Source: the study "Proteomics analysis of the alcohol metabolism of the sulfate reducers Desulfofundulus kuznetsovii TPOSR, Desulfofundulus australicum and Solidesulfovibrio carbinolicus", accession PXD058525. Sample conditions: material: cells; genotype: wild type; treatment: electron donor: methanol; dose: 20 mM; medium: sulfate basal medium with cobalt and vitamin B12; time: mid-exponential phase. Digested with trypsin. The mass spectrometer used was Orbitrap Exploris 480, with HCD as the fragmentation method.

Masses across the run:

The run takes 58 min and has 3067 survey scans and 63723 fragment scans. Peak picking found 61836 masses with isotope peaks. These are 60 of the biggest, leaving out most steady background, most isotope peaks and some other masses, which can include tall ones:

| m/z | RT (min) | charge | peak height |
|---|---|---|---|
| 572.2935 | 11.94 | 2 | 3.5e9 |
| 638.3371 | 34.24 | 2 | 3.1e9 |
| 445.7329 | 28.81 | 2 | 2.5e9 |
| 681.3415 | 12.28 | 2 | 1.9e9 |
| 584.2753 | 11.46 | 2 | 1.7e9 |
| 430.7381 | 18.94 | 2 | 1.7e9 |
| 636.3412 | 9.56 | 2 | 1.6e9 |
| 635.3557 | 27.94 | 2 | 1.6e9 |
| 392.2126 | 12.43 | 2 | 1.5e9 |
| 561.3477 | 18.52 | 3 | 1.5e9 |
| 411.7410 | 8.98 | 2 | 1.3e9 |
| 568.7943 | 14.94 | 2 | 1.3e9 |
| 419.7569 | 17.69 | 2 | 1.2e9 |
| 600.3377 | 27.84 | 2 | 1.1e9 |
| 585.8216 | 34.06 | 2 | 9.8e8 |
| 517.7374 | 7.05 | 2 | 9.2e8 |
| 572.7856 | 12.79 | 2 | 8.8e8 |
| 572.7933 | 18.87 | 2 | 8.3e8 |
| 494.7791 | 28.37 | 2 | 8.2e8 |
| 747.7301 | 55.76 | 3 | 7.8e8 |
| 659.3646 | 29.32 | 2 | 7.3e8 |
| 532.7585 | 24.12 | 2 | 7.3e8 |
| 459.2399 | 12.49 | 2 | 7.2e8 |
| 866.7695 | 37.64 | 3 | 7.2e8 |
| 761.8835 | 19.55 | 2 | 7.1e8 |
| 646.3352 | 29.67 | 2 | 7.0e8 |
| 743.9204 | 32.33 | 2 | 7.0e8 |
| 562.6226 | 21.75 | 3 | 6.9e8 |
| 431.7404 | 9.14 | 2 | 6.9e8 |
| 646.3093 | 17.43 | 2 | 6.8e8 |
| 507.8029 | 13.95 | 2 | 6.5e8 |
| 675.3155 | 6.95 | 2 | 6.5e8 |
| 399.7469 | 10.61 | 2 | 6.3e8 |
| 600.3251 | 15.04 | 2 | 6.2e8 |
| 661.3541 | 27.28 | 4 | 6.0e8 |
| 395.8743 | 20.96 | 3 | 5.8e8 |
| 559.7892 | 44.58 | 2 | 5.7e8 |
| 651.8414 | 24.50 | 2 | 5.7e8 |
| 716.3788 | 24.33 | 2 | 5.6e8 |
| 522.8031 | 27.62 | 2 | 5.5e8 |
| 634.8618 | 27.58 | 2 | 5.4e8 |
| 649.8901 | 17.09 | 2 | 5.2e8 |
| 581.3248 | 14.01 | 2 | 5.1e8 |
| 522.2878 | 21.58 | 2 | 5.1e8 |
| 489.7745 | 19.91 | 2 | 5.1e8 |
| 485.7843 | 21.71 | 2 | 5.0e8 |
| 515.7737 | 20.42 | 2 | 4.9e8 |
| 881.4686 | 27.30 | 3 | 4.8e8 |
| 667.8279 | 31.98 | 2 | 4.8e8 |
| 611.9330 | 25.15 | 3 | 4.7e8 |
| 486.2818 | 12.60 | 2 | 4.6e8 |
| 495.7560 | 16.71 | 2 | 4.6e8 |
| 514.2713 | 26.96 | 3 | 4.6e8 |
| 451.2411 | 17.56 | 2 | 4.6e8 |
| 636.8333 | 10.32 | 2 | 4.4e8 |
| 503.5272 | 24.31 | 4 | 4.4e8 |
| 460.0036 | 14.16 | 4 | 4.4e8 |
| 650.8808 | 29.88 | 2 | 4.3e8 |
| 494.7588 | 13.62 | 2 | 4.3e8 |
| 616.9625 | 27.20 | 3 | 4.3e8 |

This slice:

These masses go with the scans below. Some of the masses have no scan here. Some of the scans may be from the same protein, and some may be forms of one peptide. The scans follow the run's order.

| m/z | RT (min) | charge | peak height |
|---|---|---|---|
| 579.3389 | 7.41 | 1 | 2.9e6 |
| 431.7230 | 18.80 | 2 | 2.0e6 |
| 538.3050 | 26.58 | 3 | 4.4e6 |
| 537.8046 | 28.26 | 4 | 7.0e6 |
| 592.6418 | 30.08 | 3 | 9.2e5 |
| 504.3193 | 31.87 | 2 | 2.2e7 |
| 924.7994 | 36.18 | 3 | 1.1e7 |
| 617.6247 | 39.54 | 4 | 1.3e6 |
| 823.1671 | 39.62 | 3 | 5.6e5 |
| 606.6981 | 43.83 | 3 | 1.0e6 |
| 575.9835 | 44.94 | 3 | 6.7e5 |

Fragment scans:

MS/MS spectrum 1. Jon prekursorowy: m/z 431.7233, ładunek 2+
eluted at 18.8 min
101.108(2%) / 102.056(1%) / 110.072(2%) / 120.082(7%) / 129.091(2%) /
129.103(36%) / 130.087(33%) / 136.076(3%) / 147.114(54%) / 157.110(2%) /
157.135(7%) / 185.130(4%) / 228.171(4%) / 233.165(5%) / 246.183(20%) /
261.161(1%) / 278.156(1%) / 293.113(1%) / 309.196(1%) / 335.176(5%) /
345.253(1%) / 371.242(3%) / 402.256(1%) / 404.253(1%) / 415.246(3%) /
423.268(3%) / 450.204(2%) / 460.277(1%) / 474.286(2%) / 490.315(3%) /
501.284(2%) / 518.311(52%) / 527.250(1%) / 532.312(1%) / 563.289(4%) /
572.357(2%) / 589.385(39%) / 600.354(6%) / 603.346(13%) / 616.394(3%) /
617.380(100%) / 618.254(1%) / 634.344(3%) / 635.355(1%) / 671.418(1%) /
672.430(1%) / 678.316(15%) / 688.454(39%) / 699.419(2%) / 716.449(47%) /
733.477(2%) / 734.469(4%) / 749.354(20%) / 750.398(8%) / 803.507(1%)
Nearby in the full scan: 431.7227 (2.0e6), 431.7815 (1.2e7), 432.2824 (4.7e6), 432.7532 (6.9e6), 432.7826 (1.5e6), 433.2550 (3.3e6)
What it could be:
#1 IADLDGMK, near certain
Annotated peaks:
101.108(2%) = Imm-K / 102.056(1%) = none / 110.072(2%) = none / 120.082(7%) = none / 129.091(2%) = none /
129.103(36%) = y1-H2O / 130.087(33%) = y1-NH3 / 136.076(3%) = none / 147.114(54%) = y1 / 157.110(2%) = none /
157.135(7%) = a2 / 185.130(4%) = b2 / 228.171(4%) = none / 233.165(5%) = none / 246.183(20%) = none /
261.161(1%) = none / 278.156(1%) = y2 / 293.113(1%) = none / 309.196(1%) = none / 335.176(5%) = y3 /
345.253(1%) = none / 371.242(3%) = none / 402.256(1%) = none / 404.253(1%) = none / 415.246(3%) = none /
423.268(3%) = none / 450.204(2%) = y4 / 460.277(1%) = none / 474.286(2%) = none / 490.315(3%) = none /
501.284(2%) = none / 518.311(52%) = none / 527.250(1%) = none / 532.312(1%) = none / 563.289(4%) = y5 /
572.357(2%) = none / 589.385(39%) = none / 600.354(6%) = none / 603.346(13%) = none / 616.394(3%) = none /
617.380(100%) = none / 618.254(1%) = none / 634.344(3%) = none / 635.355(1%) = none / 671.418(1%) = none /
672.430(1%) = none / 678.316(15%) = y6 / 688.454(39%) = none / 699.419(2%) = none / 716.449(47%) = none /
733.477(2%) = none / 734.469(4%) = none / 749.354(20%) = y7 / 750.398(8%) = none / 803.507(1%) = none

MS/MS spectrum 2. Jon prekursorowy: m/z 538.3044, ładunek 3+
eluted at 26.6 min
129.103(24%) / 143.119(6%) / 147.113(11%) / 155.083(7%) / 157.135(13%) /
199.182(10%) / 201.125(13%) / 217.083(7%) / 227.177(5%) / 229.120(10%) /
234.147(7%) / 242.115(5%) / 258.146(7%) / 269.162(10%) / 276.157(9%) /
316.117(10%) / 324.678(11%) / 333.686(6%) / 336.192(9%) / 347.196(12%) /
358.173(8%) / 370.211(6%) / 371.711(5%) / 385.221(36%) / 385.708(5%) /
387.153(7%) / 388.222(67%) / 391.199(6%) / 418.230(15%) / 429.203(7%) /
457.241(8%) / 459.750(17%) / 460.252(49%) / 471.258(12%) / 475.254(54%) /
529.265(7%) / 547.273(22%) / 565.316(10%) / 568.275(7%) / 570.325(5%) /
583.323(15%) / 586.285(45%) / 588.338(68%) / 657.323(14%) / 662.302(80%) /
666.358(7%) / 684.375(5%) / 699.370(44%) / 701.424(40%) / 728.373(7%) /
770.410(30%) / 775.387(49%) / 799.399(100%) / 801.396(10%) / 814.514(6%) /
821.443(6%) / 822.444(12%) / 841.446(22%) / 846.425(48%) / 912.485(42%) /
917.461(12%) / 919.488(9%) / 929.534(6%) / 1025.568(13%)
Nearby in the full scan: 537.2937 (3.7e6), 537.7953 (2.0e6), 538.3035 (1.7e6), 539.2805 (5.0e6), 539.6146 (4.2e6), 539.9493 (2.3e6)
What it could be:
#1 RIDPTTDLLISPGSK, near certain
Annotated peaks:
129.103(24%) = y1-H2O / 143.119(6%) = none / 147.113(11%) = y1 / 155.083(7%) = internal PG / 157.135(13%) = none /
199.182(10%) = internal LL-CO / 201.125(13%) = internal IS / 217.083(7%) = internal TD / 227.177(5%) = internal LL / 229.120(10%) = internal ID /
234.147(7%) = y2 / 242.115(5%) = internal SPG / 258.146(7%) = none / 269.162(10%) = none / 276.157(9%) = none /
316.117(10%) = none / 324.678(11%) = none / 333.686(6%) = b6-H2O++ / 336.192(9%) = none / 347.196(12%) = none /
358.173(8%) = none / 370.211(6%) = y4-H2O / 371.711(5%) = none / 385.221(36%) = b3 / 385.708(5%) = none /
387.153(7%) = none / 388.222(67%) = y4 / 391.199(6%) = b7-H2O++ / 418.230(15%) = none / 429.203(7%) = none /
457.241(8%) = y5-H2O / 459.750(17%) = none / 460.252(49%) = none / 471.258(12%) = none / 475.254(54%) = y5 /
529.265(7%) = none / 547.273(22%) = none / 565.316(10%) = b5-H2O / 568.275(7%) = none / 570.325(5%) = y6-H2O /
583.323(15%) = b5 / 586.285(45%) = none / 588.338(68%) = y6 / 657.323(14%) = none / 662.302(80%) = none /
666.358(7%) = b6-H2O / 684.375(5%) = b6 / 699.370(44%) = none / 701.424(40%) = y7 / 728.373(7%) = none /
770.410(30%) = none / 775.387(49%) = none / 799.399(100%) = b7 / 801.396(10%) = none / 814.514(6%) = y8 /
821.443(6%) = none / 822.444(12%) = none / 841.446(22%) = none / 846.425(48%) = none / 912.485(42%) = b8 /
917.461(12%) = none / 919.488(9%) = none / 929.534(6%) = y9 / 1025.568(13%) = b9
Looks chimeric with: GGKDIDLAALDEAAEK, charge 3, m/z 539.28; its peaks: y2 276.157, y3 347.196, b4 358.173, y4 418.230, b5 471.258, y5 547.273, b6 586.285, y6 662.302, b7 699.370, b8 770.410, y7 775.387, b9 841.446, y8 846.425, y9 917.461

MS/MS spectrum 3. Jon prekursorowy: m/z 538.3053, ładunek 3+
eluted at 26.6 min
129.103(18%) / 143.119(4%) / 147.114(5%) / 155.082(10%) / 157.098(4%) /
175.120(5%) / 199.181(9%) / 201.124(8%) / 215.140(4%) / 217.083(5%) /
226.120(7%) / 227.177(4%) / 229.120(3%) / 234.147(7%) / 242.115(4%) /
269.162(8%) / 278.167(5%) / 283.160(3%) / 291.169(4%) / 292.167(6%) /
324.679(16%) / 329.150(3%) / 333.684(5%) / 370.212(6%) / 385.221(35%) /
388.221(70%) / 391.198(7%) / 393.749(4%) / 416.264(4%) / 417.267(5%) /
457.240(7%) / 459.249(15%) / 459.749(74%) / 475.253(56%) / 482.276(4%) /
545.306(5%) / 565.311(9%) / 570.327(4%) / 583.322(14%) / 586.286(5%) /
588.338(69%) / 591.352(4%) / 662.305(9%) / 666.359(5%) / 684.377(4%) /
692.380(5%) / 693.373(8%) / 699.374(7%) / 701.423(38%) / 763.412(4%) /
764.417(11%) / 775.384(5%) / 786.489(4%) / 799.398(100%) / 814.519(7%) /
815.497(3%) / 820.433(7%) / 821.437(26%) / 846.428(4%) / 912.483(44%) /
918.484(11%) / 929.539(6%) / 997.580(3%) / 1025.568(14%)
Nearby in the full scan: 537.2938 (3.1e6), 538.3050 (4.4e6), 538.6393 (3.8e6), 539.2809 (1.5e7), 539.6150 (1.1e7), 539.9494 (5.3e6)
The same precursor as scan 2 and at about the same time. Recurring here: scan 2's b9, y1, y2, y4, y5, y6, y7 and y9.
What it could be:
#1 RIDPTTDLLISPGSK, near certain
Annotated peaks:
129.103(18%) = y1-H2O / 143.119(4%) = none / 147.114(5%) = y1 / 155.082(10%) = internal PG / 157.098(4%) = none /
175.120(5%) = none / 199.181(9%) = internal LL-CO / 201.124(8%) = internal IS / 215.140(4%) = none / 217.083(5%) = internal TD /
226.120(7%) = none / 227.177(4%) = internal LL / 229.120(3%) = internal ID / 234.147(7%) = y2 / 242.115(4%) = internal SPG /
269.162(8%) = none / 278.167(5%) = none / 283.160(3%) = b5-H2O++ / 291.169(4%) = y3 / 292.167(6%) = b5++ /
324.679(16%) = none / 329.150(3%) = internal SPGS / 333.684(5%) = b6-H2O++ / 370.212(6%) = y4-H2O / 385.221(35%) = b3 /
388.221(70%) = y4 / 391.198(7%) = b7-H2O++ / 393.749(4%) = none / 416.264(4%) = none / 417.267(5%) = none /
457.240(7%) = y5-H2O / 459.249(15%) = none / 459.749(74%) = none / 475.253(56%) = y5 / 482.276(4%) = b4 /
545.306(5%) = none / 565.311(9%) = b5-H2O / 570.327(4%) = y6-H2O / 583.322(14%) = b5 / 586.286(5%) = none /
588.338(69%) = y6 / 591.352(4%) = none / 662.305(9%) = none / 666.359(5%) = b6-H2O / 684.377(4%) = b6 /
692.380(5%) = none / 693.373(8%) = none / 699.374(7%) = none / 701.423(38%) = y7 / 763.412(4%) = none /
764.417(11%) = none / 775.384(5%) = none / 786.489(4%) = none / 799.398(100%) = b7 / 814.519(7%) = none /
815.497(3%) = none / 820.433(7%) = none / 821.437(26%) = none / 846.428(4%) = none / 912.483(44%) = b8 /
918.484(11%) = none / 929.539(6%) = y9 / 997.580(3%) = a9 / 1025.568(14%) = b9
Looks chimeric with: GVPGAFEGALR, charge 2, m/z 537.30; its peaks: b2 157.098, y1 175.120, y4 416.264, y5 545.306, y6 692.380, y7 763.412, y8 820.433

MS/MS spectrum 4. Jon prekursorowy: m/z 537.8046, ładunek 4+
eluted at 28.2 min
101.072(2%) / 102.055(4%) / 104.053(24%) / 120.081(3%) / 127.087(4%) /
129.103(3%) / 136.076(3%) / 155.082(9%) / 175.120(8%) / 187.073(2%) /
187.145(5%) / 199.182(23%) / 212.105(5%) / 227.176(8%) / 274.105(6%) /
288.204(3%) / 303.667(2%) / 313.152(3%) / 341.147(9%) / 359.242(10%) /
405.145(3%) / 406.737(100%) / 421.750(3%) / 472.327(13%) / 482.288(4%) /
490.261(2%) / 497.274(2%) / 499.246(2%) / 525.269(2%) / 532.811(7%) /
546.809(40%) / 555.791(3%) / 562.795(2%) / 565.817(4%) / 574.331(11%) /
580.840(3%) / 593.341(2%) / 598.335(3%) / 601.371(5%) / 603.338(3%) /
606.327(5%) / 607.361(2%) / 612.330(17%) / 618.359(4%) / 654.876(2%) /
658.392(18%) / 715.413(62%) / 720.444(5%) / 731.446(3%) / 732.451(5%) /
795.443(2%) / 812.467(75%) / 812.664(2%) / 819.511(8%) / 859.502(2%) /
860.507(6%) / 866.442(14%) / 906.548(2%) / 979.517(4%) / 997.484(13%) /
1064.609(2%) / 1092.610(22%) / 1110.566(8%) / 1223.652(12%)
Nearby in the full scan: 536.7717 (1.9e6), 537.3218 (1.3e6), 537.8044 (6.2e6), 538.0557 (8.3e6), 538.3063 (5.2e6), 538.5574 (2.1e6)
What it could be:
#1 IIKDHLVSGEMIPGGEIALR, near certain
Annotated peaks:
101.072(2%) = none / 102.055(4%) = Imm-E / 104.053(24%) = Imm-M / 120.081(3%) = none / 127.087(4%) = internal PG-CO /
129.103(3%) = none / 136.076(3%) = none / 155.082(9%) = internal PG / 175.120(8%) = y1 / 187.073(2%) = internal GE /
187.145(5%) = none / 199.182(23%) = a2 / 212.105(5%) = internal PGG / 227.176(8%) = b2 / 274.105(6%) = internal SGE /
288.204(3%) = y2 / 303.667(2%) = none / 313.152(3%) = none / 341.147(9%) = internal PGGE / 359.242(10%) = y3 /
405.145(3%) = internal SGEM / 406.737(100%) = y8++ / 421.750(3%) = none / 472.327(13%) = y4 / 482.288(4%) = b9++ /
490.261(2%) = none / 497.274(2%) = none / 499.246(2%) = none / 525.269(2%) = internal PGGEIA / 532.811(7%) = none /
546.809(40%) = b10++ / 555.791(3%) = none / 562.795(2%) = none / 565.817(4%) = none / 574.331(11%) = none /
580.840(3%) = none / 593.341(2%) = none / 598.335(3%) = none / 601.371(5%) = y5 / 603.338(3%) = none /
606.327(5%) = none / 607.361(2%) = b5 / 612.330(17%) = b11++ / 618.359(4%) = none / 654.876(2%) = none /
658.392(18%) = y6 / 715.413(62%) = y7 / 720.444(5%) = b6 / 731.446(3%) = none / 732.451(5%) = none /
795.443(2%) = y8-NH3 / 812.467(75%) = y8 / 812.664(2%) = none / 819.511(8%) = b7 / 859.502(2%) = none /
860.507(6%) = none / 866.442(14%) = none / 906.548(2%) = b8 / 979.517(4%) = none / 997.484(13%) = none /
1064.609(2%) = a10 / 1092.610(22%) = b10 / 1110.566(8%) = none / 1223.652(12%) = b11

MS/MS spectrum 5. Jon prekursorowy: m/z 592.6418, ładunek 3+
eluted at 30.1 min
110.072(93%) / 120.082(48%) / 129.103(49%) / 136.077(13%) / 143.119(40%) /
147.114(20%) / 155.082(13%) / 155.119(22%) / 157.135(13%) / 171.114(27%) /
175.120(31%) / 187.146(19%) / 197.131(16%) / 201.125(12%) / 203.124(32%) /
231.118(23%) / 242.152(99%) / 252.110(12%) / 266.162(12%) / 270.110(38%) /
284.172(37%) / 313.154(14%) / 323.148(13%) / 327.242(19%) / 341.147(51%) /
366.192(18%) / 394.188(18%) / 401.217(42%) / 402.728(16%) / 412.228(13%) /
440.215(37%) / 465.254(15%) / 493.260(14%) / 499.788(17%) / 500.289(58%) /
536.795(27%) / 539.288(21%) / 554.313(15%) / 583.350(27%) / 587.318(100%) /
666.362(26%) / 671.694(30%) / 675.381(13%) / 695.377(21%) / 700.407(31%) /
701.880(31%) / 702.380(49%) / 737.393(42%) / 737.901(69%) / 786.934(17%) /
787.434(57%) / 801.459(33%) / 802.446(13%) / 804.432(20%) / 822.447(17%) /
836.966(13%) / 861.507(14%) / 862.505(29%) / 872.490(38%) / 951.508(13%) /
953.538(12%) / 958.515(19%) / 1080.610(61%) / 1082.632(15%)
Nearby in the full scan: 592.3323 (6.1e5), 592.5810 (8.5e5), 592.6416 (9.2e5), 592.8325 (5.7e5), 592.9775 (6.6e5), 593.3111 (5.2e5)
What it could be:
#1 VMEYAGPGVATLSVPER, near certain
Annotated peaks:
110.072(93%) = none / 120.082(48%) = none / 129.103(49%) = none / 136.077(13%) = Imm-Y / 143.119(40%) = none /
147.114(20%) = none / 155.082(13%) = none / 155.119(22%) = none / 157.135(13%) = none / 171.114(27%) = none /
175.120(31%) = y1 / 187.146(19%) = none / 197.131(16%) = none / 201.125(12%) = none / 203.124(32%) = a2 /
231.118(23%) = b2 / 242.152(99%) = none / 252.110(12%) = none / 266.162(12%) = none / 270.110(38%) = none /
284.172(37%) = none / 313.154(14%) = none / 323.148(13%) = none / 327.242(19%) = none / 341.147(51%) = none /
366.192(18%) = none / 394.188(18%) = none / 401.217(42%) = y3 / 402.728(16%) = none / 412.228(13%) = none /
440.215(37%) = none / 465.254(15%) = none / 493.260(14%) = none / 499.788(17%) = none / 500.289(58%) = y4 /
536.795(27%) = none / 539.288(21%) = none / 554.313(15%) = y11-H2O++ / 583.350(27%) = none / 587.318(100%) = y5 /
666.362(26%) = none / 671.694(30%) = none / 675.381(13%) = none / 695.377(21%) = none / 700.407(31%) = y6 /
701.880(31%) = none / 702.380(49%) = none / 737.393(42%) = none / 737.901(69%) = none / 786.934(17%) = none /
787.434(57%) = none / 801.459(33%) = y7 / 802.446(13%) = none / 804.432(20%) = none / 822.447(17%) = none /
836.966(13%) = none / 861.507(14%) = none / 862.505(29%) = none / 872.490(38%) = y8 / 951.508(13%) = none /
953.538(12%) = y9-H2O / 958.515(19%) = none / 1080.610(61%) = none / 1082.632(15%) = none

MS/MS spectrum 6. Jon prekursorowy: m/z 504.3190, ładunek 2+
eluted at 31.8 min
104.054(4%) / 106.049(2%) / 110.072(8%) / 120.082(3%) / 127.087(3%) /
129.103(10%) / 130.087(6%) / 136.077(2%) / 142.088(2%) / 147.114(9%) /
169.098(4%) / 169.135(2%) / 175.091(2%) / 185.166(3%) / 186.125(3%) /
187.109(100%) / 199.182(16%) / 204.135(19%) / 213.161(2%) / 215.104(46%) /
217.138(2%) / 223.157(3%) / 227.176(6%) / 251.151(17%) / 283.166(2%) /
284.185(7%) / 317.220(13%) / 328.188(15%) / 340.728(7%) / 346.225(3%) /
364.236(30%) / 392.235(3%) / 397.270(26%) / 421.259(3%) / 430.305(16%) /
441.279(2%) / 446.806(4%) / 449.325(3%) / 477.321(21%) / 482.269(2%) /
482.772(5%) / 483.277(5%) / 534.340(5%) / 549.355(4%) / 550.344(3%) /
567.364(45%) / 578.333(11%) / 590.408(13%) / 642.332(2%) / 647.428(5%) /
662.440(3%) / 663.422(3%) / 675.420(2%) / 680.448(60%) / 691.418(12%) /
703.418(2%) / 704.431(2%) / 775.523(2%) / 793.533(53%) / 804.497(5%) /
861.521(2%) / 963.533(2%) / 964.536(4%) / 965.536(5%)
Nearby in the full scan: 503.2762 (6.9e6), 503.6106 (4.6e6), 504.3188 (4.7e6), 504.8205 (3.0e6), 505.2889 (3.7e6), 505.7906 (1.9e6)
What it could be:
#1 DVILHLLGK, near certain
Annotated peaks:
104.054(4%) = none / 106.049(2%) = none / 110.072(8%) = Imm-H / 120.082(3%) = none / 127.087(3%) = none /
129.103(10%) = y1-H2O / 130.087(6%) = y1-NH3 / 136.077(2%) = none / 142.088(2%) = none / 147.114(9%) = y1 /
169.098(4%) = none / 169.135(2%) = none / 175.091(2%) = none / 185.166(3%) = internal VI-CO / 186.125(3%) = y2-H2O /
187.109(100%) = a2 / 199.182(16%) = internal IL-CO / 204.135(19%) = y2 / 213.161(2%) = internal VI / 215.104(46%) = b2 /
217.138(2%) = none / 223.157(3%) = internal LH-CO / 227.176(6%) = internal IL / 251.151(17%) = internal LH / 283.166(2%) = none /
284.185(7%) = y5++ / 317.220(13%) = y3 / 328.188(15%) = b3 / 340.728(7%) = y6++ / 346.225(3%) = none /
364.236(30%) = internal ILH / 392.235(3%) = none / 397.270(26%) = y7++ / 421.259(3%) = internal HLLG / 430.305(16%) = y4 /
441.279(2%) = none / 446.806(4%) = y8++ / 449.325(3%) = none / 477.321(21%) = internal ILHL / 482.269(2%) = none /
482.772(5%) = none / 483.277(5%) = none / 534.340(5%) = none / 549.355(4%) = none / 550.344(3%) = none /
567.364(45%) = y5 / 578.333(11%) = b5 / 590.408(13%) = none / 642.332(2%) = none / 647.428(5%) = none /
662.440(3%) = none / 663.422(3%) = y6-NH3 / 675.420(2%) = none / 680.448(60%) = y6 / 691.418(12%) = b6 /
703.418(2%) = none / 704.431(2%) = none / 775.523(2%) = none / 793.533(53%) = y7 / 804.497(5%) = b7 /
861.521(2%) = b8 / 963.533(2%) = none / 964.536(4%) = none / 965.536(5%) = none

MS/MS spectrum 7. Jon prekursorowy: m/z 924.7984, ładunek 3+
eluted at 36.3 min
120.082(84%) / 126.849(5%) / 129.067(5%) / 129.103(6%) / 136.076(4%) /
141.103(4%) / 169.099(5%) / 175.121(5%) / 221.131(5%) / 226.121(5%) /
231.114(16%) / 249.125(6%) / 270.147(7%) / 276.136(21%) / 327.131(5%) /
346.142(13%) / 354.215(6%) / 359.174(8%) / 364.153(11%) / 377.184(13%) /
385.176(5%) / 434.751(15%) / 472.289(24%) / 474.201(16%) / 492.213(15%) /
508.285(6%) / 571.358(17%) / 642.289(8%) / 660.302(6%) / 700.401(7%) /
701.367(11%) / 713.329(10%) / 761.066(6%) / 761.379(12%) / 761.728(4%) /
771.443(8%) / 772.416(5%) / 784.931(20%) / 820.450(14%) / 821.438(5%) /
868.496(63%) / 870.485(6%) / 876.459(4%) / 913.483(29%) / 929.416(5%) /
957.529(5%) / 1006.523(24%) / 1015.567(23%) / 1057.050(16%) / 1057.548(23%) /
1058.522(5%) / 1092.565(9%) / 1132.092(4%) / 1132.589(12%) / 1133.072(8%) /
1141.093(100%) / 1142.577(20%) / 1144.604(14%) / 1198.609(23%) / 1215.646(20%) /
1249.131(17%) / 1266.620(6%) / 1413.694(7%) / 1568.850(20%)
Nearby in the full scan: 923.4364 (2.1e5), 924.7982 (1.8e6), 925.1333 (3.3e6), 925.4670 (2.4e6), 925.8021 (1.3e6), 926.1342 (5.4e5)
What it could be:
#1 GAFTDPATWGEAPQKAEFPAEVPSIR, near certain
Annotated peaks:
120.082(84%) = Imm-F / 126.849(5%) = none / 129.067(5%) = b2 / 129.103(6%) = none / 136.076(4%) = none /
141.103(4%) = internal PA-CO / 169.099(5%) = internal PA / 175.121(5%) = y1 / 221.131(5%) = internal FT-CO / 226.121(5%) = internal PQ /
231.114(16%) = internal FT-H2O / 249.125(6%) = internal FT / 270.147(7%) = internal PAT / 276.136(21%) = b3 / 327.131(5%) = none /
346.142(13%) = internal FTD-H2O / 354.215(6%) = internal PQK / 359.174(8%) = b4-H2O / 364.153(11%) = internal FTD / 377.184(13%) = b4 /
385.176(5%) = internal TDPA / 434.751(15%) = y8++ / 472.289(24%) = y4 / 474.201(16%) = b5-H2O / 492.213(15%) = b5 /
508.285(6%) = y9++ / 571.358(17%) = y5 / 642.289(8%) = b7-H2O / 660.302(6%) = b7 / 700.401(7%) = y6 /
701.367(11%) = internal PQKAEF / 713.329(10%) = none / 761.066(6%) = none / 761.379(12%) = none / 761.728(4%) = none /
771.443(8%) = y7 / 772.416(5%) = none / 784.931(20%) = y14++ / 820.450(14%) = y15++ / 821.438(5%) = none /
868.496(63%) = y8 / 870.485(6%) = none / 876.459(4%) = y16-NH3++ / 913.483(29%) = y17++ / 929.416(5%) = b9-H2O /
957.529(5%) = none / 1006.523(24%) = y18++ / 1015.567(23%) = y9 / 1057.050(16%) = y19++ / 1057.548(23%) = y19++ isotope /
1058.522(5%) = none / 1092.565(9%) = y20++ / 1132.092(4%) = y21-H2O++ / 1132.589(12%) = y21-NH3++ / 1133.072(8%) = none /
1141.093(100%) = y21++ / 1142.577(20%) = none / 1144.604(14%) = y10 / 1198.609(23%) = y22++ / 1215.646(20%) = y11 /
1249.131(17%) = y23++ / 1266.620(6%) = none / 1413.694(7%) = none / 1568.850(20%) = y14

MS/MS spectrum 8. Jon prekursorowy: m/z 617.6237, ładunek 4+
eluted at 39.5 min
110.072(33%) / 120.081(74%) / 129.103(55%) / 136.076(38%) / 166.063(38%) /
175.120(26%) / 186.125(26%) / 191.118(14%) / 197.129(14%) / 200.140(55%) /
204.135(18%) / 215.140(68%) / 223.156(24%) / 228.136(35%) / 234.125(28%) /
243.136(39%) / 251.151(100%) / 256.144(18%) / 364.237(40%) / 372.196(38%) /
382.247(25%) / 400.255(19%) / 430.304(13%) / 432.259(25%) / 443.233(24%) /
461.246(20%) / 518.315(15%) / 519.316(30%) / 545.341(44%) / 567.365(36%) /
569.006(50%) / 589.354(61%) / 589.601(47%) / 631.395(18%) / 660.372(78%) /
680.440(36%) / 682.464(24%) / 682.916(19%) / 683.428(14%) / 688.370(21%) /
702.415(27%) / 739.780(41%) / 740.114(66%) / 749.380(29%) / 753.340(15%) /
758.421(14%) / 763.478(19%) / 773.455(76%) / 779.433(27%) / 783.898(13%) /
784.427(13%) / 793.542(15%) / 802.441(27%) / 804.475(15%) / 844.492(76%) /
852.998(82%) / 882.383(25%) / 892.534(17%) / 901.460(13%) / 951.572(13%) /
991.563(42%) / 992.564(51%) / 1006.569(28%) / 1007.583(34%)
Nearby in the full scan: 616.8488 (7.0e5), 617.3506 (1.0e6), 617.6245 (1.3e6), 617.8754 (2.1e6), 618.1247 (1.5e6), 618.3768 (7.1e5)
Relative to scan 6, the neutral mass is about 1459.84 Da heavier. Recurring here: scan 6's y2, y4, y5 and y7.
What it could be:
#1 IHLTGKLPGWATGKDVILHLLGK, very likely
Annotated peaks:
110.072(33%) = Imm-H / 120.081(74%) = none / 129.103(55%) = y1-H2O / 136.076(38%) = none / 166.063(38%) = none /
175.120(26%) = none / 186.125(26%) = y2-H2O / 191.118(14%) = none / 197.129(14%) = none / 200.140(55%) = none /
204.135(18%) = y2 / 215.140(68%) = none / 223.156(24%) = a2 / 228.136(35%) = none / 234.125(28%) = none /
243.136(39%) = none / 251.151(100%) = b2 / 256.144(18%) = none / 364.237(40%) = b3 / 372.196(38%) = none /
382.247(25%) = b7++ / 400.255(19%) = internal LTGK / 430.304(13%) = y4 / 432.259(25%) = none / 443.233(24%) = none /
461.246(20%) = none / 518.315(15%) = none / 519.316(30%) = none / 545.341(44%) = none / 567.365(36%) = y5 /
569.006(50%) = y16+++ / 589.354(61%) = y22++++ / 589.601(47%) = y22++++ isotope / 631.395(18%) = none / 660.372(78%) = none /
680.440(36%) = none / 682.464(24%) = none / 682.916(19%) = y13++ / 683.428(14%) = none / 688.370(21%) = none /
702.415(27%) = none / 739.780(41%) = y21+++ / 740.114(66%) = y21+++ isotope / 749.380(29%) = none / 753.340(15%) = none /
758.421(14%) = none / 763.478(19%) = b7 / 773.455(76%) = none / 779.433(27%) = b15-H2O++ / 783.898(13%) = none /
784.427(13%) = none / 793.542(15%) = y7 / 802.441(27%) = none / 804.475(15%) = y15++ / 844.492(76%) = y16-NH3++ /
852.998(82%) = y16++ / 882.383(25%) = none / 892.534(17%) = none / 901.460(13%) = none / 951.572(13%) = none /
991.563(42%) = none / 992.564(51%) = none / 1006.569(28%) = none / 1007.583(34%) = none
Looks chimeric with: ELFALDIASVR, charge 2, m/z 617.35; its peaks: y1 175.120, b2 243.136, y4 432.259, b4 461.246, y5 545.341, y6 660.372, y7 773.455, b7 802.441, y9 991.563

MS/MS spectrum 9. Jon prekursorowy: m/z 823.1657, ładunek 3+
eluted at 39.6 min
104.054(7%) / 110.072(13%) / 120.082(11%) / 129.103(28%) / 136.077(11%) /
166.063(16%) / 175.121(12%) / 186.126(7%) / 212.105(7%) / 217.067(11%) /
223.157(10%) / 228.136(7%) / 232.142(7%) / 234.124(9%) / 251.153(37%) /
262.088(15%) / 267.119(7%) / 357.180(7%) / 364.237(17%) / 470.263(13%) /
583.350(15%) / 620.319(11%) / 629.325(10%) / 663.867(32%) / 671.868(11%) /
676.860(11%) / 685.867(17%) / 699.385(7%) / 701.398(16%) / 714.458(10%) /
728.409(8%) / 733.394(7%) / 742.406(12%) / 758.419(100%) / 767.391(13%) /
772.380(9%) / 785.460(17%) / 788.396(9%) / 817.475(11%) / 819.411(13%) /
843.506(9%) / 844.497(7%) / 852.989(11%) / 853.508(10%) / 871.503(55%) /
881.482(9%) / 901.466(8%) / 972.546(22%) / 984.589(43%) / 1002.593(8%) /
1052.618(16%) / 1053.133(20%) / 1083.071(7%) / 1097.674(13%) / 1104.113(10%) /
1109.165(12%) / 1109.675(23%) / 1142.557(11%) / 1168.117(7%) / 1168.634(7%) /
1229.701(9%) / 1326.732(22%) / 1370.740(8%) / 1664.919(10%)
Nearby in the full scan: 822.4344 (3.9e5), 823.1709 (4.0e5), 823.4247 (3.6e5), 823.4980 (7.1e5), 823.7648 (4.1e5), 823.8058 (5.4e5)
The same neutral mass as scan 8, at another charge and at about the same time. The peaks in common include that scan's b2, b3 and y16++.
What it could be:
#1 IHLTGKLPGWATGKDVILHLLGK, toss-up
Annotated peaks:
104.054(7%) = none / 110.072(13%) = Imm-H / 120.082(11%) = none / 129.103(28%) = y1-H2O / 136.077(11%) = none /
166.063(16%) = none / 175.121(12%) = none / 186.126(7%) = y2-H2O / 212.105(7%) = none / 217.067(11%) = none /
223.157(10%) = a2 / 228.136(7%) = none / 232.142(7%) = none / 234.124(9%) = none / 251.153(37%) = b2 /
262.088(15%) = none / 267.119(7%) = none / 357.180(7%) = none / 364.237(17%) = b3 / 470.263(13%) = none /
583.350(15%) = none / 620.319(11%) = none / 629.325(10%) = none / 663.867(32%) = none / 671.868(11%) = none /
676.860(11%) = none / 685.867(17%) = none / 699.385(7%) = none / 701.398(16%) = none / 714.458(10%) = none /
728.409(8%) = none / 733.394(7%) = none / 742.406(12%) = none / 758.419(100%) = none / 767.391(13%) = none /
772.380(9%) = none / 785.460(17%) = none / 788.396(9%) = none / 817.475(11%) = parent-NH3+++ / 819.411(13%) = none /
843.506(9%) = b8-NH3 / 844.497(7%) = y16-NH3++ / 852.989(11%) = y16++ / 853.508(10%) = none / 871.503(55%) = none /
881.482(9%) = none / 901.466(8%) = none / 972.546(22%) = none / 984.589(43%) = none / 1002.593(8%) = none /
1052.618(16%) = y20++ / 1053.133(20%) = none / 1083.071(7%) = none / 1097.674(13%) = none / 1104.113(10%) = none /
1109.165(12%) = y21++ / 1109.675(23%) = y21++ isotope / 1142.557(11%) = none / 1168.117(7%) = none / 1168.634(7%) = none /
1229.701(9%) = none / 1326.732(22%) = none / 1370.740(8%) = none / 1664.919(10%) = none

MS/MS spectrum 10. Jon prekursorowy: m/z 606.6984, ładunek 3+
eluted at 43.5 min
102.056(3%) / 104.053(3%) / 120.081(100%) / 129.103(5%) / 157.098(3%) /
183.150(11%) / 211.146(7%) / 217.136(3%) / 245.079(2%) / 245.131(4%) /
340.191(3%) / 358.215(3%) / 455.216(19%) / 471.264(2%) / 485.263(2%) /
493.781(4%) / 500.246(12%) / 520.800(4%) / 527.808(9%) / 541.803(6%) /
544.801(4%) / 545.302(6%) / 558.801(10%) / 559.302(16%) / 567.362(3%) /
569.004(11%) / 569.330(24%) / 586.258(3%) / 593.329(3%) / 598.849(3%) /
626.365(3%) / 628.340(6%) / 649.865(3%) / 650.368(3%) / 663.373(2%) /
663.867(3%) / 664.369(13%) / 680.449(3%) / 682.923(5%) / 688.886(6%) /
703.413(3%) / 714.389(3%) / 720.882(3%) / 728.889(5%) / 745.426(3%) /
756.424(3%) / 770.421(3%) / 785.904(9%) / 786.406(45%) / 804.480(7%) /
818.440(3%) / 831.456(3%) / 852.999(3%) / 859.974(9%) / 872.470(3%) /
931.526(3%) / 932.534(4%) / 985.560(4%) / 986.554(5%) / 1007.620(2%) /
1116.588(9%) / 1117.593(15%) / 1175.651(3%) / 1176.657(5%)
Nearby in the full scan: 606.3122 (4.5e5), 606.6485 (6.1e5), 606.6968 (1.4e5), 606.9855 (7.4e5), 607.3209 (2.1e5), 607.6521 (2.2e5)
Against scan 8, the neutral mass is about 649.39 Da lighter. Recurring here: scan 8's y5, y13++, y15++, y16++ and y16+++.
What it could be:
#1 LPGWATGKDVILHLLGK, very likely
Annotated peaks:
102.056(3%) = none / 104.053(3%) = none / 120.081(100%) = none / 129.103(5%) = y1-H2O / 157.098(3%) = none /
183.150(11%) = a2 / 211.146(7%) = b2 / 217.136(3%) = none / 245.079(2%) = none / 245.131(4%) = none /
340.191(3%) = none / 358.215(3%) = none / 455.216(19%) = none / 471.264(2%) = none / 485.263(2%) = none /
493.781(4%) = none / 500.246(12%) = none / 520.800(4%) = none / 527.808(9%) = none / 541.803(6%) = none /
544.801(4%) = none / 545.302(6%) = none / 558.801(10%) = none / 559.302(16%) = none / 567.362(3%) = y5 /
569.004(11%) = y16+++ / 569.330(24%) = none / 586.258(3%) = none / 593.329(3%) = none / 598.849(3%) = none /
626.365(3%) = b12++ / 628.340(6%) = none / 649.865(3%) = none / 650.368(3%) = none / 663.373(2%) = none /
663.867(3%) = none / 664.369(13%) = none / 680.449(3%) = y6 / 682.923(5%) = y13++ / 688.886(6%) = none /
703.413(3%) = none / 714.389(3%) = none / 720.882(3%) = none / 728.889(5%) = none / 745.426(3%) = none /
756.424(3%) = none / 770.421(3%) = none / 785.904(9%) = none / 786.406(45%) = none / 804.480(7%) = y15++ /
818.440(3%) = none / 831.456(3%) = none / 852.999(3%) = y16++ / 859.974(9%) = none / 872.470(3%) = none /
931.526(3%) = none / 932.534(4%) = none / 985.560(4%) = none / 986.554(5%) = none / 1007.620(2%) = y9 /
1116.588(9%) = none / 1117.593(15%) = none / 1175.651(3%) = none / 1176.657(5%) = none
Looks chimeric with: VGGDISIMLLDKASLER, charge 3, m/z 606.34; its peaks: b2 157.098, y6 703.413, y7 818.440, y8 931.526, y10 1175.651

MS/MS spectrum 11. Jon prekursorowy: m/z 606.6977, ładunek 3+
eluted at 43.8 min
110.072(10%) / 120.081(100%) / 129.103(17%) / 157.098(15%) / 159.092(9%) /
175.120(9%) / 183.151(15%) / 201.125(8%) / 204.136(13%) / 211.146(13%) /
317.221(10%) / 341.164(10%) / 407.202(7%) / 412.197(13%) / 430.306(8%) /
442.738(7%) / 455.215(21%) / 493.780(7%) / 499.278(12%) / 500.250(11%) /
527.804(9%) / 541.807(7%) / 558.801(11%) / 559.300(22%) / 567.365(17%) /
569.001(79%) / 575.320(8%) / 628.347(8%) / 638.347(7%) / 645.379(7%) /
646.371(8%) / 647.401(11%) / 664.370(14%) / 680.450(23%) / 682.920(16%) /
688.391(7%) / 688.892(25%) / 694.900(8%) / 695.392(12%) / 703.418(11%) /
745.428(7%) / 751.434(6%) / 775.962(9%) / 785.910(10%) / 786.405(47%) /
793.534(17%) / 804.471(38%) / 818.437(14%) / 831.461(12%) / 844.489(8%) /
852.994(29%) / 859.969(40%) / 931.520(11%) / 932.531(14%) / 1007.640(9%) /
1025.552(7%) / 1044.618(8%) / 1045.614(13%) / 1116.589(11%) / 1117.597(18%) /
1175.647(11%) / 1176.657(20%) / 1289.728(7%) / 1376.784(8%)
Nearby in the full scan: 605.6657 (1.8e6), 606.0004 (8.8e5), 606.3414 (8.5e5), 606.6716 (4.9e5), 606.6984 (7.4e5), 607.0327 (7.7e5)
Same precursor as scan 10 and at about the same time. Recurring here: that scan's b2, y5, y6, y9, y13++, y15++, y16++ and y16+++.
What it could be:
#1 LPGWATGKDVILHLLGK, near certain
Annotated peaks:
110.072(10%) = Imm-H / 120.081(100%) = none / 129.103(17%) = y1-H2O / 157.098(15%) = none / 159.092(9%) = Imm-W /
175.120(9%) = none / 183.151(15%) = a2 / 201.125(8%) = none / 204.136(13%) = y2 / 211.146(13%) = b2 /
317.221(10%) = y3 / 341.164(10%) = internal PGW / 407.202(7%) = none / 412.197(13%) = none / 430.306(8%) = y4 /
442.738(7%) = none / 455.215(21%) = none / 493.780(7%) = none / 499.278(12%) = none / 500.250(11%) = none /
527.804(9%) = none / 541.807(7%) = none / 558.801(11%) = none / 559.300(22%) = none / 567.365(17%) = y5 /
569.001(79%) = y16+++ / 575.320(8%) = none / 628.347(8%) = none / 638.347(7%) = none / 645.379(7%) = none /
646.371(8%) = none / 647.401(11%) = y12++ / 664.370(14%) = none / 680.450(23%) = y6 / 682.920(16%) = y13++ /
688.391(7%) = none / 688.892(25%) = none / 694.900(8%) = b13++ / 695.392(12%) = none / 703.418(11%) = none /
745.428(7%) = none / 751.434(6%) = b14++ / 775.962(9%) = y14++ / 785.910(10%) = none / 786.405(47%) = none /
793.534(17%) = y7 / 804.471(38%) = y15++ / 818.437(14%) = none / 831.461(12%) = none / 844.489(8%) = y16-NH3++ /
852.994(29%) = y16++ / 859.969(40%) = none / 931.520(11%) = none / 932.531(14%) = none / 1007.640(9%) = y9 /
1025.552(7%) = b10 / 1044.618(8%) = none / 1045.614(13%) = none / 1116.589(11%) = none / 1117.597(18%) = none /
1175.647(11%) = none / 1176.657(20%) = none / 1289.728(7%) = none / 1376.784(8%) = none
Looks chimeric with: VGGDISIMLLDKASLER, charge 3, m/z 606.34; its peaks: b2 157.098, y1 175.120, y5 575.320, y6 703.418, y9 1044.618, y10 1175.647

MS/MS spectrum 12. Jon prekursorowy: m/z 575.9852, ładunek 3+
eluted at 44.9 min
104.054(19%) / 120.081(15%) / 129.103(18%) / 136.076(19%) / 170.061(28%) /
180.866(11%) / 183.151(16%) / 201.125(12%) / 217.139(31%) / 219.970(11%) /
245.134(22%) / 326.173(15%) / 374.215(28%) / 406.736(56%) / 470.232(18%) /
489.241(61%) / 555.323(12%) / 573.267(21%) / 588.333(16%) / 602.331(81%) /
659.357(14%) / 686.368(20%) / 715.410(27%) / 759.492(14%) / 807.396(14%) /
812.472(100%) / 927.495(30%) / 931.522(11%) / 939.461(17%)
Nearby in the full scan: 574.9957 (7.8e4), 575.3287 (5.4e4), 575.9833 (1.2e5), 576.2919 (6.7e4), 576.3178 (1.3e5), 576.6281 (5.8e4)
What it could be:
#1 MLAAEGLIDPLLDAGAR, near certain
Annotated peaks:
104.054(19%) = Imm-M / 120.081(15%) = none / 129.103(18%) = none / 136.076(19%) = none / 170.061(28%) = none /
180.866(11%) = none / 183.151(16%) = none / 201.125(12%) = none / 217.139(31%) = a2 / 219.970(11%) = none /
245.134(22%) = b2 / 326.173(15%) = internal IDP / 374.215(28%) = y4 / 406.736(56%) = y8++ / 470.232(18%) = none /
489.241(61%) = y5 / 555.323(12%) = none / 573.267(21%) = b6 / 588.333(16%) = none / 602.331(81%) = y6 /
659.357(14%) = none / 686.368(20%) = none / 715.410(27%) = y7 / 759.492(14%) = none / 807.396(14%) = none /
812.472(100%) = y8 / 927.495(30%) = y9 / 931.522(11%) = none / 939.461(17%) = none

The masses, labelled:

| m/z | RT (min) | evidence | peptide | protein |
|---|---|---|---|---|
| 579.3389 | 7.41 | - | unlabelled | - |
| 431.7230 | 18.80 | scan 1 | IADLDGMK | Aconitate hydratase A (A0A4P6HY93) |
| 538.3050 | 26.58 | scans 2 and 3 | RIDPTTDLLISPGSK | Aconitate hydratase A (A0A4P6HY93) |
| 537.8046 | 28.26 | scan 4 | IIKDHLVSGEMIPGGEIALR | Aconitate hydratase A (A0A4P6HY93) |
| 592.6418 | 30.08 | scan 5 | VMEYAGPGVATLSVPER | Aconitate hydratase A (A0A4P6HY93) |
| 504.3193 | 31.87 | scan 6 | DVILHLLGK | Aconitate hydratase A (A0A4P6HY93) |
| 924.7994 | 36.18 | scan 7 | GAFTDPATWGEAPQKAEFPAEVPSIR | Aconitate hydratase A (A0A4P6HY93) |
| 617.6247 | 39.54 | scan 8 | IHLTGKLPGWATGKDVILHLLGK | Aconitate hydratase A (A0A4P6HY93) |
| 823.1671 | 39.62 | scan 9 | IHLTGKLPGWATGKDVILHLLGK (uncertain) | Aconitate hydratase A (A0A4P6HY93), if the peptide is right |
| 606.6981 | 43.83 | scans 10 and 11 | LPGWATGKDVILHLLGK | Aconitate hydratase A (A0A4P6HY93) |
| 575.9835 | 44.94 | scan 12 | MLAAEGLIDPLLDAGAR | Aconitate hydratase A (A0A4P6HY93) |

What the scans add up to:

- Scans 1, 2, 3, 4, 5, 6, 7, 8, 10, 11 and 12: 9 peptides of Aconitate hydratase A (C3Y92_03145, A0A4P6HY93, Solidesulfovibrio carbinolicus). These scans cover residues 9-28, 159-181, 191-207, 281-288, 316-330, 335-351 and 407-432 of its 640 residues. Scan 9 may belong here too.